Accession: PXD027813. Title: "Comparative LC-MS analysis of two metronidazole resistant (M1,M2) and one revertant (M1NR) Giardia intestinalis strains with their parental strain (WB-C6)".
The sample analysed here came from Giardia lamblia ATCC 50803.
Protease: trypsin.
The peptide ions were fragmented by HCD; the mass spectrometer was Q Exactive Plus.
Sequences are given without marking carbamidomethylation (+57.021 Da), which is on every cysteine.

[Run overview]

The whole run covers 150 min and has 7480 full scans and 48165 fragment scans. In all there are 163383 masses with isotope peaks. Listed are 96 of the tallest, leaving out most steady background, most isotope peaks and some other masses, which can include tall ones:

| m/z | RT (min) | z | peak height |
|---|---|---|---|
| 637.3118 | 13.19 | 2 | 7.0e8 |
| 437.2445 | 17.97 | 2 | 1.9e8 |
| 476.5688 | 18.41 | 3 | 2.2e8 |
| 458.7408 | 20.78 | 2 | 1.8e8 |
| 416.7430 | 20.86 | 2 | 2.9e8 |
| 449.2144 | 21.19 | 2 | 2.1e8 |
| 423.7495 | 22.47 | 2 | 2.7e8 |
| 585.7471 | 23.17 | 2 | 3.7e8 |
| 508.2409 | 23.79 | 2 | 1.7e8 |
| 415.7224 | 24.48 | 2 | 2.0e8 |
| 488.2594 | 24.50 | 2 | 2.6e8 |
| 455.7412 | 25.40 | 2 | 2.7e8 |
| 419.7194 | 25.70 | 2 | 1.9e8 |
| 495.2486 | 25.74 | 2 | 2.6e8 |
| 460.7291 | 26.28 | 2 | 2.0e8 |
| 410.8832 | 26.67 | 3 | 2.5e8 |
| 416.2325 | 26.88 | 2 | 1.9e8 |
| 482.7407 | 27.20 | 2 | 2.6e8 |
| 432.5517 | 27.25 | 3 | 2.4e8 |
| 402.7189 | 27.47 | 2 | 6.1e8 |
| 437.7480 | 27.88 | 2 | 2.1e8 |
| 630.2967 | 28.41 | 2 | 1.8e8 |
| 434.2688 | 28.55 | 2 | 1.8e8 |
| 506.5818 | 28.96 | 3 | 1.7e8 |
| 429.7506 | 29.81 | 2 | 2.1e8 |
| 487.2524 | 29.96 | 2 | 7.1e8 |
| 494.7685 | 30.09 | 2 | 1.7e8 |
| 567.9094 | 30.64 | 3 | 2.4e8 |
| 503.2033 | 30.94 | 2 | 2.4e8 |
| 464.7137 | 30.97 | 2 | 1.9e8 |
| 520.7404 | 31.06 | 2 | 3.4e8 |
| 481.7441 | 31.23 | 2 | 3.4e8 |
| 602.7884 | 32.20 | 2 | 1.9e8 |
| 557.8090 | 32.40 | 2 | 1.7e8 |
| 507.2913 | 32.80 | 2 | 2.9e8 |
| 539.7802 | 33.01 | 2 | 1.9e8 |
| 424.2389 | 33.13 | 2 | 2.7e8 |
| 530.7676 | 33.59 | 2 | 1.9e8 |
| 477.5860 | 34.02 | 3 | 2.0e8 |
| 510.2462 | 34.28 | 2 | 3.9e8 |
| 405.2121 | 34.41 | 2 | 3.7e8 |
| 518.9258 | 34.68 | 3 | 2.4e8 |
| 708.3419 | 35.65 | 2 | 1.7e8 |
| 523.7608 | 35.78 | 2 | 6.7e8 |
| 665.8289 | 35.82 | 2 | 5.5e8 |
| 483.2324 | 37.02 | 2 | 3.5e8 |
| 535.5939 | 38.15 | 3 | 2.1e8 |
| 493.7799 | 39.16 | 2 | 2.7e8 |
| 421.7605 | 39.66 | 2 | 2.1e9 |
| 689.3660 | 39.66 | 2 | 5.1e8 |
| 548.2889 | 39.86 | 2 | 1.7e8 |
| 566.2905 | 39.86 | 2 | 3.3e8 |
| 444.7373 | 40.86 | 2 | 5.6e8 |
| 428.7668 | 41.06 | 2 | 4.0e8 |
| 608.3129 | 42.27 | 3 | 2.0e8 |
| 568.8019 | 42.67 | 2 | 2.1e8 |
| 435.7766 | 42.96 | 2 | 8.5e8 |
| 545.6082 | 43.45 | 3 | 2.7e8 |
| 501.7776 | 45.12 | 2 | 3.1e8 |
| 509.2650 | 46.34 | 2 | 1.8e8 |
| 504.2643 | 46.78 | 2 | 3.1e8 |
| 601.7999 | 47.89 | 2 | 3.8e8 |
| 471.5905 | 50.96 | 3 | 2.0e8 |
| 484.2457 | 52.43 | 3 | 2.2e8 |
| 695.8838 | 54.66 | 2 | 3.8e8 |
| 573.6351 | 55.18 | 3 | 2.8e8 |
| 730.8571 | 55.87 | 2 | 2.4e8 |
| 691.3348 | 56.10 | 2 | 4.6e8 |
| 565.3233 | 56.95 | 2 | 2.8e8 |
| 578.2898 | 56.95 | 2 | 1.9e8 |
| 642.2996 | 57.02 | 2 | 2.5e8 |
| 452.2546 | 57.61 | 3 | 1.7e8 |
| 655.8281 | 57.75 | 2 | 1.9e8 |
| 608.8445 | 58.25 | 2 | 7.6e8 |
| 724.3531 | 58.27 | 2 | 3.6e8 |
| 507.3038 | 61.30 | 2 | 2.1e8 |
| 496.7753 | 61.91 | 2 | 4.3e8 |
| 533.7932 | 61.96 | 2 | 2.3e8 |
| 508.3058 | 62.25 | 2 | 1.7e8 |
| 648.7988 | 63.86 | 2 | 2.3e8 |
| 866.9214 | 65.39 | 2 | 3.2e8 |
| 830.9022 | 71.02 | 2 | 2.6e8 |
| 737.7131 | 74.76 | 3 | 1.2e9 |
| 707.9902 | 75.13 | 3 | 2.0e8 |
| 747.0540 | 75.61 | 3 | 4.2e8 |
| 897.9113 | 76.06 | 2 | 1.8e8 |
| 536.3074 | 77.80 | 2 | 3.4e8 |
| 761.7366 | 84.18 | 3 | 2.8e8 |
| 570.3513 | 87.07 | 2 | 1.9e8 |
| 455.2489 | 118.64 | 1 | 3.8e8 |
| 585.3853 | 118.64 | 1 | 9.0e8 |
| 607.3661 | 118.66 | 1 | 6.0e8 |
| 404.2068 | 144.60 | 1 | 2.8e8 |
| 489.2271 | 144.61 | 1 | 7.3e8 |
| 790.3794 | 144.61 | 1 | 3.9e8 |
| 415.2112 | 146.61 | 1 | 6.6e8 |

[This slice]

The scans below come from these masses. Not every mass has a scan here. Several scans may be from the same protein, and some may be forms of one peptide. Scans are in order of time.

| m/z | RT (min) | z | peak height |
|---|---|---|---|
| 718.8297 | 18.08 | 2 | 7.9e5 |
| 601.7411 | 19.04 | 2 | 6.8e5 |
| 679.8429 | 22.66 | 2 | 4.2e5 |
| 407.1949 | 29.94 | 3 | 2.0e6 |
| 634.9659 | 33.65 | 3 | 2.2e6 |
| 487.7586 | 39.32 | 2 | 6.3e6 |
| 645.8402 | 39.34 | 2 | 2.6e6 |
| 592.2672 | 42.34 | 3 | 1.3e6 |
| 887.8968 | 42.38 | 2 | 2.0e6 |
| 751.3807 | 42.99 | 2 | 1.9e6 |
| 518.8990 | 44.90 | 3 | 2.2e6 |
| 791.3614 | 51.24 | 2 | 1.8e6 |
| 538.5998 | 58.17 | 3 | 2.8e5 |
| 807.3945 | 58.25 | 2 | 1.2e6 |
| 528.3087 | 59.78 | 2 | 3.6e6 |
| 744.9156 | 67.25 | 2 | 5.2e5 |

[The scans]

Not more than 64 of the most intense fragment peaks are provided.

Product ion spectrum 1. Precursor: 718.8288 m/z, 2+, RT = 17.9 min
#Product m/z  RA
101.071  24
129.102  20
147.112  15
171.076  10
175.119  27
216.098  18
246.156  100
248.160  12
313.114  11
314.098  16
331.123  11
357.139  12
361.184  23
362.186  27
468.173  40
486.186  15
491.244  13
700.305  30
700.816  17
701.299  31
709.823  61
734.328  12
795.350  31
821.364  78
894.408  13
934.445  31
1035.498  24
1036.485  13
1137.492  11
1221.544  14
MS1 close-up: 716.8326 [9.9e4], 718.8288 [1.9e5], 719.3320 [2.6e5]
Peptide call: QSDATISNEDQTK, probability 0.99
Protein: Ankyrin repeat protein 1 (GL50803_0024842, A8B3A0)
Matched peaks: 147.112 (y1) | 248.160 (y2) | 491.244 (y4) | 734.328 (y6) | 821.364 (y7) | 934.445 (y8) | 1035.498 (y9) | 1221.544 (y11) | 216.098 (b2) | 331.123 (b3) | 129.102 (y1-H2O) | 313.114 (b3-H2O) | 314.098 (b3-NH3) | 486.186 (b5-NH3) | 101.071 (a1) | 709.823 (precursor-H2O++)

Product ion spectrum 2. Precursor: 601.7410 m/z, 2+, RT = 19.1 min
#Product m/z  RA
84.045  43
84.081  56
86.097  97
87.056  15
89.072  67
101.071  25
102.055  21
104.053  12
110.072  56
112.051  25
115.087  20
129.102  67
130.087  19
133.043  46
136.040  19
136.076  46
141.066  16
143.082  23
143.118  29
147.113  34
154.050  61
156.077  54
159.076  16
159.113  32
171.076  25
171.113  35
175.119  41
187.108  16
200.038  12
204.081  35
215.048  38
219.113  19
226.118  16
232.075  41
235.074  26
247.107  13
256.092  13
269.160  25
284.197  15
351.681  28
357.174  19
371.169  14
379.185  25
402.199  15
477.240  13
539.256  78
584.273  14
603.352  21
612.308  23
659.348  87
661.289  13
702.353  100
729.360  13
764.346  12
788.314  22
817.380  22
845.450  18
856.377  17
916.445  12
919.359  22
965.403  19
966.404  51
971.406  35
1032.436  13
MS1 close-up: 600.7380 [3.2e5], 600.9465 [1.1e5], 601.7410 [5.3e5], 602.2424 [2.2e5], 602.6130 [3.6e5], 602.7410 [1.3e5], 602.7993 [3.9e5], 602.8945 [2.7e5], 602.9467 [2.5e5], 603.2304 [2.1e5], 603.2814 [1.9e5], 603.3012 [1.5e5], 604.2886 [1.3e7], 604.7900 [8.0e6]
Peptide call: ACDDEGNTALH, probability 0.80 or something else, probability 0.20
Protein: Ankyrin repeat protein 1 (GL50803_0024842, A8B3A0), if the peptide is right
Matched peaks: 156.077 (y1) | 269.160 (y2) | 612.308 (y6) | 856.377 (y8) | 971.406 (y9) | 232.075 (b2) | 204.081 (a2) | 84.045 (immonium E-H2O) | 86.097 (immonium L/I) | 87.056 (immonium N) | 102.055 (immonium E) | 110.072 (immonium H) | 133.043 (immonium C(cam))

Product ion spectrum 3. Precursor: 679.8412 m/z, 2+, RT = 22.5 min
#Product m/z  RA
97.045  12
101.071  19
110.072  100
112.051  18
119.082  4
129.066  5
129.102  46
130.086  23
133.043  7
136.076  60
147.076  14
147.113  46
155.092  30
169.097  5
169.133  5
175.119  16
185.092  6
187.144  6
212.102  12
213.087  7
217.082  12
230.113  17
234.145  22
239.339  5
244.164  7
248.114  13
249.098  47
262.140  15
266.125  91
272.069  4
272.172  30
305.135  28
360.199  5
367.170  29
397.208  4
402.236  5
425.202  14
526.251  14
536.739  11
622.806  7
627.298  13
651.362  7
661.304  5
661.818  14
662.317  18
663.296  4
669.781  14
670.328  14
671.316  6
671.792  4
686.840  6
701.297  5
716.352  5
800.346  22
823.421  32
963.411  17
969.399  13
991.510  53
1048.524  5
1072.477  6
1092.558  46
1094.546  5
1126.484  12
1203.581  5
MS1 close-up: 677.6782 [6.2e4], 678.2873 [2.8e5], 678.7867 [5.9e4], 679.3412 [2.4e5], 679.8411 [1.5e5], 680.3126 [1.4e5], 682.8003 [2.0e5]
Peptide call: HQTPAPVTTYDK with an M+1 precursor, probability 0.99
Protein: Ankyrin repeat protein 1 (GL50803_0024842, A8B3A0)
Matched peaks: 147.113 (y1) | 262.140 (y2) | 425.202 (y3) | 526.251 (y4) | 627.298 (y5) | 823.421 (y7) | 991.510 (y9) | 1092.558 (y10) | 266.125 (b2) | 367.170 (b3) | 129.102 (y1-H2O) | 130.086 (y1-NH3) | 1203.581 (y11-NH3) | 248.114 (b2-H2O) | 249.098 (b2-NH3) | 169.097 (internal PA) | 212.102 (internal QT-H2O) | 230.113 (internal QT) | 101.071 (immonium Q) | 110.072 (immonium H) | 136.076 (immonium Y)

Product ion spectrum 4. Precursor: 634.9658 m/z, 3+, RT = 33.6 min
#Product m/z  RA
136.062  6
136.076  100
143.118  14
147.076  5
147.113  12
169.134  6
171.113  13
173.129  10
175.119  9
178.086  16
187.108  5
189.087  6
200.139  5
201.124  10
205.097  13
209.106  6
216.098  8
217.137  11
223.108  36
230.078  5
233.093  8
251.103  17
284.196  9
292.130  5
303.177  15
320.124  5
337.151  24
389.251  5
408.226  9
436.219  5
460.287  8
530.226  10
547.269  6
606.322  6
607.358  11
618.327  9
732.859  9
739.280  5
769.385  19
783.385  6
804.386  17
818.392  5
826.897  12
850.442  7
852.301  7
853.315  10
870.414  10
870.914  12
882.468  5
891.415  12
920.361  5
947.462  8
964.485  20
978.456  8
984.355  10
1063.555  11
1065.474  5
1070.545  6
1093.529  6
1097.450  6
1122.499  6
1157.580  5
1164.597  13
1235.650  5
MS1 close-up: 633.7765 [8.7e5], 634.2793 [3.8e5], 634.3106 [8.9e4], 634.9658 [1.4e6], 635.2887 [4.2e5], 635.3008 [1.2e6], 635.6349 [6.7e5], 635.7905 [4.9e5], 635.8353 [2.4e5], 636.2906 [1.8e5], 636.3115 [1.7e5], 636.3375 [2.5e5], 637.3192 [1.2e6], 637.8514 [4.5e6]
Peptide call: YSSTNDATVNNEFANKK, probability 0.99
Protein: Ankyrin repeat protein 1 (GL50803_0024842, A8B3A0)
Matched peaks: 147.113 (y1) | 389.251 (y3) | 460.287 (y4) | 607.358 (y5) | 850.442 (y7) | 964.485 (y8) | 1063.555 (y9) | 1164.597 (y10) | 1235.650 (y11) | 618.327 (y11++) | 732.859 (y13++) | 783.385 (y14++) | 826.897 (y15++) | 870.414 (y16++) | 251.103 (b2) | 947.462 (y8-NH3) | 818.392 (y15-NH3++) | 233.093 (b2-H2O) | 320.124 (b3-H2O) | 223.108 (a2) | 173.129 (internal TV-CO) | 189.087 (internal ST) | 201.124 (internal TV) | 216.098 (internal TN) | 230.078 (internal ND) | 136.076 (immonium Y) | 870.914 (y16++ isotope)

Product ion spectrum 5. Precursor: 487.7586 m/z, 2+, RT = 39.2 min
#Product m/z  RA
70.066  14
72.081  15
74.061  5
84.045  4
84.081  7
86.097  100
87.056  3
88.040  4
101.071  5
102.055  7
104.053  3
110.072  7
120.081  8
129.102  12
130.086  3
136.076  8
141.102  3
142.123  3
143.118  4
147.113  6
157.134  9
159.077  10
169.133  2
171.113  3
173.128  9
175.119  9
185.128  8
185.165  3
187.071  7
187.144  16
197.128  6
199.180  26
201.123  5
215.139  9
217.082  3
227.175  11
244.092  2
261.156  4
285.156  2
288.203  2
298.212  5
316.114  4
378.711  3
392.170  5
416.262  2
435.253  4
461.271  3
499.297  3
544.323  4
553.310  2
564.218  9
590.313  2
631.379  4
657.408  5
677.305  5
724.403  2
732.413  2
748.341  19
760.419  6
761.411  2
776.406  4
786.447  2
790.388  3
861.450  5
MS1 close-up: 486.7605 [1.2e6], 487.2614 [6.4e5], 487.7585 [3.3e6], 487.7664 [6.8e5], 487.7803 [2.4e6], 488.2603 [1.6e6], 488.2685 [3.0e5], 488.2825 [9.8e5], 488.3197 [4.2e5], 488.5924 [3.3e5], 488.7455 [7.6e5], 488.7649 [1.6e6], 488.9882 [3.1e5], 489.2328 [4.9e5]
Peptide call: IIAIGDGCR, probability 0.70 or something else, probability 0.30
Protein: Ankyrin repeat protein 1 (GL50803_0024842, A8B3A0), if the peptide is right
Matched peaks: 175.119 (y1) | 392.170 (y3) | 564.218 (y5) | 677.305 (y6) | 748.341 (y7) | 227.175 (b2) | 298.212 (b3) | 199.180 (a2) | 143.118 (internal IG-CO) | 157.134 (internal IA-CO) | 171.113 (internal IG) | 185.128 (internal IA) | 86.097 (immonium L/I) | 88.040 (immonium D)

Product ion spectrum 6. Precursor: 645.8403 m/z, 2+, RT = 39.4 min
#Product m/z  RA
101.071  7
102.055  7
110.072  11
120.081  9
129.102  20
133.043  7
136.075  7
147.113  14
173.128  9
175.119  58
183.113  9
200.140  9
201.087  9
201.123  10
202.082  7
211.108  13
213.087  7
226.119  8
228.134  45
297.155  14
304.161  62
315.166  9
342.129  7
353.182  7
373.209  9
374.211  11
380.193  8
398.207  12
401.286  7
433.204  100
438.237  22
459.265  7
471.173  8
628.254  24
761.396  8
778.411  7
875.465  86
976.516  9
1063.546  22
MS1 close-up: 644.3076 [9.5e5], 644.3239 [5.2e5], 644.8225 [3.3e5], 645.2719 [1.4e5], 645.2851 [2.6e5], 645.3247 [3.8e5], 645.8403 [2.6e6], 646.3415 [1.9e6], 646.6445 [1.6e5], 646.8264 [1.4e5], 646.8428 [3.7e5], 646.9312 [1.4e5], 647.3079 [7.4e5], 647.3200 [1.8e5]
Peptide call: INSTPGMQTTLK, probability 0.90
Protein: Ankyrin repeat protein 1 (GL50803_0024842, A8B3A0)
Matched peaks: 147.113 (y1) | 778.411 (y7) | 875.465 (y8) | 438.237 (y8++) | 976.516 (y9) | 1063.546 (y10) | 228.134 (b2) | 315.166 (b3) | 129.102 (y1-H2O) | 211.108 (b2-NH3) | 297.155 (b3-H2O) | 398.207 (b4-H2O) | 200.140 (a2) | 101.071 (immonium Q)

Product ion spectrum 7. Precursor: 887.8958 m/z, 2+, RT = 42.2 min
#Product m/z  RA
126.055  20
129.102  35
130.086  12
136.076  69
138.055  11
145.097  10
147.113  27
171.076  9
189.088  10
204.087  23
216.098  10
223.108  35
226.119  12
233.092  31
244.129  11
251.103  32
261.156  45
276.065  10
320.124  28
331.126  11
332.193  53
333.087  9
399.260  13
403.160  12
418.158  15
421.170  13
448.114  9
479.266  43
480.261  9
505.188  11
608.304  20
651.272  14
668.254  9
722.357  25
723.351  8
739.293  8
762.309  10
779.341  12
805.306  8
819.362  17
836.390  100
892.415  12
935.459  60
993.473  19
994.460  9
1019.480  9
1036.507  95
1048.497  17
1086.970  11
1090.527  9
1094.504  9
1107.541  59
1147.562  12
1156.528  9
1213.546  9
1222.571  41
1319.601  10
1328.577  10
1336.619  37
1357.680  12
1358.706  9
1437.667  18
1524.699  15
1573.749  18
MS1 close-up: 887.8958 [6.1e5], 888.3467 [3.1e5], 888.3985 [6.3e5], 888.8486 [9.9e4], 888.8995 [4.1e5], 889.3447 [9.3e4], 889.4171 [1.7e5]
Relative to scan 4, the neutral mass is about 128.10 Da lighter. The peaks in common include scan 4's b2 and y1. Moved by the same mass: scan 4's y3 to 261.156 (y2 here), y4 to 332.193 (y3 here), y5 to 479.266 (y4 here), y8 to 836.390 (y7 here), y9 to 935.459 (y8 here).
Peptide call: YSSTNDATVNNEFANK, probability 0.99
Protein: Ankyrin repeat protein 1 (GL50803_0024842, A8B3A0)
Matched peaks: 147.113 (y1) | 261.156 (y2) | 332.193 (y3) | 479.266 (y4) | 608.304 (y5) | 836.390 (y7) | 935.459 (y8) | 1036.507 (y9) | 1107.541 (y10) | 1222.571 (y11) | 1336.619 (y12) | 1437.667 (y13) | 1524.699 (y14) | 251.103 (b2) | 668.254 (b6) | 739.293 (b7) | 129.102 (y1-H2O) | 130.086 (y1-NH3) | 244.129 (y2-NH3) | 819.362 (y7-NH3) | 1019.480 (y9-NH3) | 1090.527 (y10-NH3) | 233.092 (b2-H2O) | 320.124 (b3-H2O) | 421.170 (b4-H2O) | 223.108 (a2) | 171.076 (internal ST-H2O) | 189.088 (internal ST) | 216.098 (internal TN) | 331.126 (internal TND) | 418.158 (internal STND) | 136.076 (immonium Y)

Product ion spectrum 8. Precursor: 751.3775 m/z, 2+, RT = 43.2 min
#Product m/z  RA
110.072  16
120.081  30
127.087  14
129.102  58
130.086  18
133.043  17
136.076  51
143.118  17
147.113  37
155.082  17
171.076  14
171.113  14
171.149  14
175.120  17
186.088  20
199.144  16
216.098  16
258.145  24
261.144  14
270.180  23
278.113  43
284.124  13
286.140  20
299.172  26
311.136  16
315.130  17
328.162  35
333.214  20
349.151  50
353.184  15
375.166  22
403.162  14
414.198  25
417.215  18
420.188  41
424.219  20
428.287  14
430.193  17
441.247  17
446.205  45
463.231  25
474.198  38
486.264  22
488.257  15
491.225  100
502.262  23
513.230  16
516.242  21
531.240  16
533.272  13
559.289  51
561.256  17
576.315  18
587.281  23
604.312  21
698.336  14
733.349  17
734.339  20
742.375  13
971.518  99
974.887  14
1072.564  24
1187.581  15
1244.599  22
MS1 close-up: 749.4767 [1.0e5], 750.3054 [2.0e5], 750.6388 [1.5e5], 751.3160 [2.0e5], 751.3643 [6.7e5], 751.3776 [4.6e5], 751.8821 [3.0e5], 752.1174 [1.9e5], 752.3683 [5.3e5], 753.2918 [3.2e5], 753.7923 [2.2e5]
Peptide call: SGLGDTPANQEVSVK, probability 0.90
Protein: Ankyrin repeat protein 1 (GL50803_0024842, A8B3A0)
Matched peaks: 147.113 (y1) | 333.214 (y3) | 971.518 (y9) | 486.264 (y9++) | 1072.564 (y10) | 1187.581 (y11) | 1244.599 (y12) | 258.145 (b3) | 430.193 (b5) | 531.240 (b6) | 129.102 (y1-H2O) | 130.086 (y1-NH3) | 513.230 (b6-H2O) | 742.375 (precursor-H2O++) | 286.140 (internal LGD)

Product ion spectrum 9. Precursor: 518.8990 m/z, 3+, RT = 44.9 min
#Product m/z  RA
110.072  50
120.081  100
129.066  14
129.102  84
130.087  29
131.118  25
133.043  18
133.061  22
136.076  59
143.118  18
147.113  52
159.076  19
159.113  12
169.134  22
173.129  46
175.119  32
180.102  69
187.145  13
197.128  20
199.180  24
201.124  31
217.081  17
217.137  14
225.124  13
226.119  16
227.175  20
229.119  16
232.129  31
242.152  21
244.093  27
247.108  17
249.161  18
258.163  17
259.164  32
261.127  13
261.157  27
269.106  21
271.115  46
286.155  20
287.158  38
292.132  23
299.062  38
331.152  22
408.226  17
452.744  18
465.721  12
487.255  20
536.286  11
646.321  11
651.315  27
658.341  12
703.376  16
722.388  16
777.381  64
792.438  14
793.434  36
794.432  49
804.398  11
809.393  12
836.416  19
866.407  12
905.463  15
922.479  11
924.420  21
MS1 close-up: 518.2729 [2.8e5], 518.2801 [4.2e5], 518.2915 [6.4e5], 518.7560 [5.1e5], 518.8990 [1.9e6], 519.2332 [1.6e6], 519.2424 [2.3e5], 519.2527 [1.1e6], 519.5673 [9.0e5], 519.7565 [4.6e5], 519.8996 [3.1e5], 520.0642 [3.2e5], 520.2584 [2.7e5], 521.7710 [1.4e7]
Peptide call: IMHCFGGTDQFNK, probability 0.99
Protein: Ankyrin repeat protein 1 (GL50803_0024842, A8B3A0)
Matched peaks: 147.113 (y1) | 261.157 (y2) | 408.226 (y3) | 536.286 (y4) | 651.315 (y5) | 809.393 (y7) | 866.407 (y8) | 129.102 (y1-H2O) | 130.087 (y1-NH3) | 217.137 (a2) | 110.072 (immonium H) | 120.081 (immonium F) | 133.043 (immonium C(cam))

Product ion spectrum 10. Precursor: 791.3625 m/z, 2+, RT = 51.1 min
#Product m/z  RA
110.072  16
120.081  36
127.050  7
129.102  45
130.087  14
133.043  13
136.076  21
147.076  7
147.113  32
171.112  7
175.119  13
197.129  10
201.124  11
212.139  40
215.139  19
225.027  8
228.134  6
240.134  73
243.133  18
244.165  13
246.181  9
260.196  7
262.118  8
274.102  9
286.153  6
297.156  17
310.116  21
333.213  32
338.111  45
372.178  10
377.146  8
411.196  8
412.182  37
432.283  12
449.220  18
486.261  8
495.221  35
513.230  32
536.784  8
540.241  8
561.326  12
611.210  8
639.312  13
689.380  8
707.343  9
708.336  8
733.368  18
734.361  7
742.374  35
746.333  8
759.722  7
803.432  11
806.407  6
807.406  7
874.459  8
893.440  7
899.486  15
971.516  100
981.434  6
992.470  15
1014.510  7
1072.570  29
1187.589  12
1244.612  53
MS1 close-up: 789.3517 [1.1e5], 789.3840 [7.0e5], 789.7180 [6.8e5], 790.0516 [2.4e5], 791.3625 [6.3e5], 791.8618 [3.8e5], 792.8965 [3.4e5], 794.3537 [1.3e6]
Compared with scan 8, this peptide measures about 79.97 Da heavier. The peaks in common include scan 8's y1, y3, y9, y9++, y10, y11 and y12. Shifted by that mass: scan 8's b3 to 338.111, b6 to 611.210.
Peptide call: S[Phospho]GLGDTPANQEVSVK, probability 0.98
Protein: Ankyrin repeat protein 1 (GL50803_0024842, A8B3A0)
Matched peaks: 147.113 (y1) | 246.181 (y2) | 333.213 (y3) | 432.283 (y4) | 561.326 (y5) | 689.380 (y6) | 803.432 (y7) | 874.459 (y8) | 971.516 (y9) | 486.261 (y9++) | 1072.570 (y10) | 536.784 (y10++) | 1187.589 (y11) | 1244.612 (y12) | 225.027 (b2) | 338.111 (b3) | 611.210 (b6) | 129.102 (y1-H2O) | 130.087 (y1-NH3) | 127.050 (b2-H3PO4) | 240.134 (b3-H3PO4) | 297.156 (b4-H3PO4) | 412.182 (b5-H3PO4) | 513.230 (b6-H3PO4) | 310.116 (a3) | 742.374 (precursor-H3PO4++) | 171.112 (internal GL) | 228.134 (internal GLG) | 274.102 (internal GDT) | 411.196 (internal PANQ) | 540.241 (internal PANQE) | 639.312 (internal PANQEV)

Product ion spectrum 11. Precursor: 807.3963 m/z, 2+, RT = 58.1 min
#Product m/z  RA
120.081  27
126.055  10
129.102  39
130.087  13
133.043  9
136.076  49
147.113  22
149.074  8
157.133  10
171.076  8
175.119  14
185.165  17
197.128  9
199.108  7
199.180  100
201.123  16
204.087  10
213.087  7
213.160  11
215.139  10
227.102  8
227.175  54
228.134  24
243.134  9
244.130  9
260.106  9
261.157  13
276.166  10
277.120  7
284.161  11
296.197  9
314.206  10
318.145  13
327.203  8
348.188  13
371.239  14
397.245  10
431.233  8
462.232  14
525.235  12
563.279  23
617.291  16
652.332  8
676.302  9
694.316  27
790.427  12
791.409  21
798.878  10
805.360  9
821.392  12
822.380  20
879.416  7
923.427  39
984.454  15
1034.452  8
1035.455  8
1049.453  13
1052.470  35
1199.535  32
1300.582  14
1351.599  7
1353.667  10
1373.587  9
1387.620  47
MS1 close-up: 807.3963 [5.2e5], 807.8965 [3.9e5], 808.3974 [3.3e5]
Peptide call: ILSTFETQMTNSNK, probability 0.99
Protein: Ankyrin repeat protein 1 (GL50803_0024842, A8B3A0)
Matched peaks: 147.113 (y1) | 261.157 (y2) | 348.188 (y3) | 462.232 (y4) | 563.279 (y5) | 694.316 (y6) | 822.380 (y7) | 923.427 (y8) | 1052.470 (y9) | 1199.535 (y10) | 1300.582 (y11) | 1387.620 (y12) | 227.175 (b2) | 314.206 (b3) | 129.102 (y1-H2O) | 130.087 (y1-NH3) | 244.130 (y2-NH3) | 676.302 (y6-H2O) | 805.360 (y7-NH3) | 1034.452 (y9-H2O) | 296.197 (b3-H2O) | 397.245 (b4-H2O) | 199.180 (a2) | 798.878 (precursor-NH3++) | 201.123 (internal LS) | 260.106 (internal QM) | 277.120 (internal FE) | 120.081 (immonium F) | 1035.455 (y9-H2O isotope)

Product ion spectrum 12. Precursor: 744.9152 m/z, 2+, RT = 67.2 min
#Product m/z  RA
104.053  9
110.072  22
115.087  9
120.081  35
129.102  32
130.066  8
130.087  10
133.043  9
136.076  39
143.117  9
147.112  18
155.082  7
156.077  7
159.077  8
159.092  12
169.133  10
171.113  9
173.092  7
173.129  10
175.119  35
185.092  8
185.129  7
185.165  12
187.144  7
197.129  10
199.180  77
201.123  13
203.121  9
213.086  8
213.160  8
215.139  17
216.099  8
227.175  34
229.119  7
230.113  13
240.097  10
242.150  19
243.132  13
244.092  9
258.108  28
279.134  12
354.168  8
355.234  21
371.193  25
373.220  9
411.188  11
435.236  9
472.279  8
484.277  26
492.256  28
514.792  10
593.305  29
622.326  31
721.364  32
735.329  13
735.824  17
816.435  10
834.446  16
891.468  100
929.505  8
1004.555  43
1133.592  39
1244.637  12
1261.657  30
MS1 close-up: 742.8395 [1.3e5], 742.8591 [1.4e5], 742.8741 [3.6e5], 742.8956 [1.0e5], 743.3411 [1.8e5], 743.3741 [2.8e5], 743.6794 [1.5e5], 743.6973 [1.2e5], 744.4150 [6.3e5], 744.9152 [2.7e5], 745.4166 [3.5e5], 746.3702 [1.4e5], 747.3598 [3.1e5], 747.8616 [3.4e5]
Peptide call: IIQELGLQTGPYR with an M+1 precursor, probability 0.99
Protein: Ankyrin repeat protein 1 (GL50803_0024842, A8B3A0)
Matched peaks: 175.119 (y1) | 435.236 (y3) | 492.256 (y4) | 593.305 (y5) | 721.364 (y6) | 834.446 (y7) | 891.468 (y8) | 1004.555 (y9) | 1133.592 (y10) | 1261.657 (y11) | 227.175 (b2) | 355.234 (b3) | 484.277 (b4) | 816.435 (y7-H2O) | 1244.637 (y11-NH3) | 622.326 (y11-H2O++) | 199.180 (a2) | 143.117 (internal LG-CO) | 155.082 (internal GP) | 159.077 (internal TG) | 171.113 (internal LG) | 215.139 (internal EL-CO) | 230.113 (internal QT) | 240.097 (internal QE-H2O) | 242.150 (internal IQ) | 243.132 (internal EL) | 258.108 (internal QE) | 371.193 (internal IQE) | 136.076 (immonium Y)

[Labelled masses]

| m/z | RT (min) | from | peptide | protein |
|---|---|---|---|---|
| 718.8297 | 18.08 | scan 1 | QSDATISNEDQTK | Ankyrin repeat protein 1 (A8B3A0) |
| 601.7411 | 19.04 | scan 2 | ACDDEGNTALH (uncertain) | Ankyrin repeat protein 1 (A8B3A0), if the peptide is right |
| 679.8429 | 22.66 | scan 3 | HQTPAPVTTYDK with an M+1 precursor | Ankyrin repeat protein 1 (A8B3A0) |
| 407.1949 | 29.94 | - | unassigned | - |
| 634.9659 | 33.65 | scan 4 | YSSTNDATVNNEFANKK | Ankyrin repeat protein 1 (A8B3A0) |
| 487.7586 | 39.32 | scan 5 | IIAIGDGCR (uncertain) | Ankyrin repeat protein 1 (A8B3A0), if the peptide is right |
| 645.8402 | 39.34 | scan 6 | INSTPGMQTTLK | Ankyrin repeat protein 1 (A8B3A0) |
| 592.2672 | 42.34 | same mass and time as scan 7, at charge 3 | YSSTNDATVNNEFANK | Ankyrin repeat protein 1 (A8B3A0) |
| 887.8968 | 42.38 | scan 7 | YSSTNDATVNNEFANK | Ankyrin repeat protein 1 (A8B3A0) |
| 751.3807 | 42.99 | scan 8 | SGLGDTPANQEVSVK | Ankyrin repeat protein 1 (A8B3A0) |
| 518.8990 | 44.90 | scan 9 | IMHCFGGTDQFNK | Ankyrin repeat protein 1 (A8B3A0) |
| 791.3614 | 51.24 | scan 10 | S[Phospho]GLGDTPANQEVSVK | Ankyrin repeat protein 1 (A8B3A0) |
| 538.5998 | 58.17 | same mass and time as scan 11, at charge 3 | ILSTFETQMTNSNK | Ankyrin repeat protein 1 (A8B3A0) |
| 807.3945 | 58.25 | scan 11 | ILSTFETQMTNSNK | Ankyrin repeat protein 1 (A8B3A0) |
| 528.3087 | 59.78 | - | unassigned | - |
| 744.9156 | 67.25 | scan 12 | IIQELGLQTGPYR with an M+1 precursor | Ankyrin repeat protein 1 (A8B3A0) |

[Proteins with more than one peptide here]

- Scans 1, 3, 4, 6, 7, 8, 9, 10, 11 and 12: 9 peptides of Ankyrin repeat protein 1 (GL50803_0024842, A8B3A0). These scans cover residues 75-87, 207-219, 325-336, 384-397, 660-676, 821-835, 857-869 and 919-930 of its 1851 residues. Scans 2 and 5 may belong here too.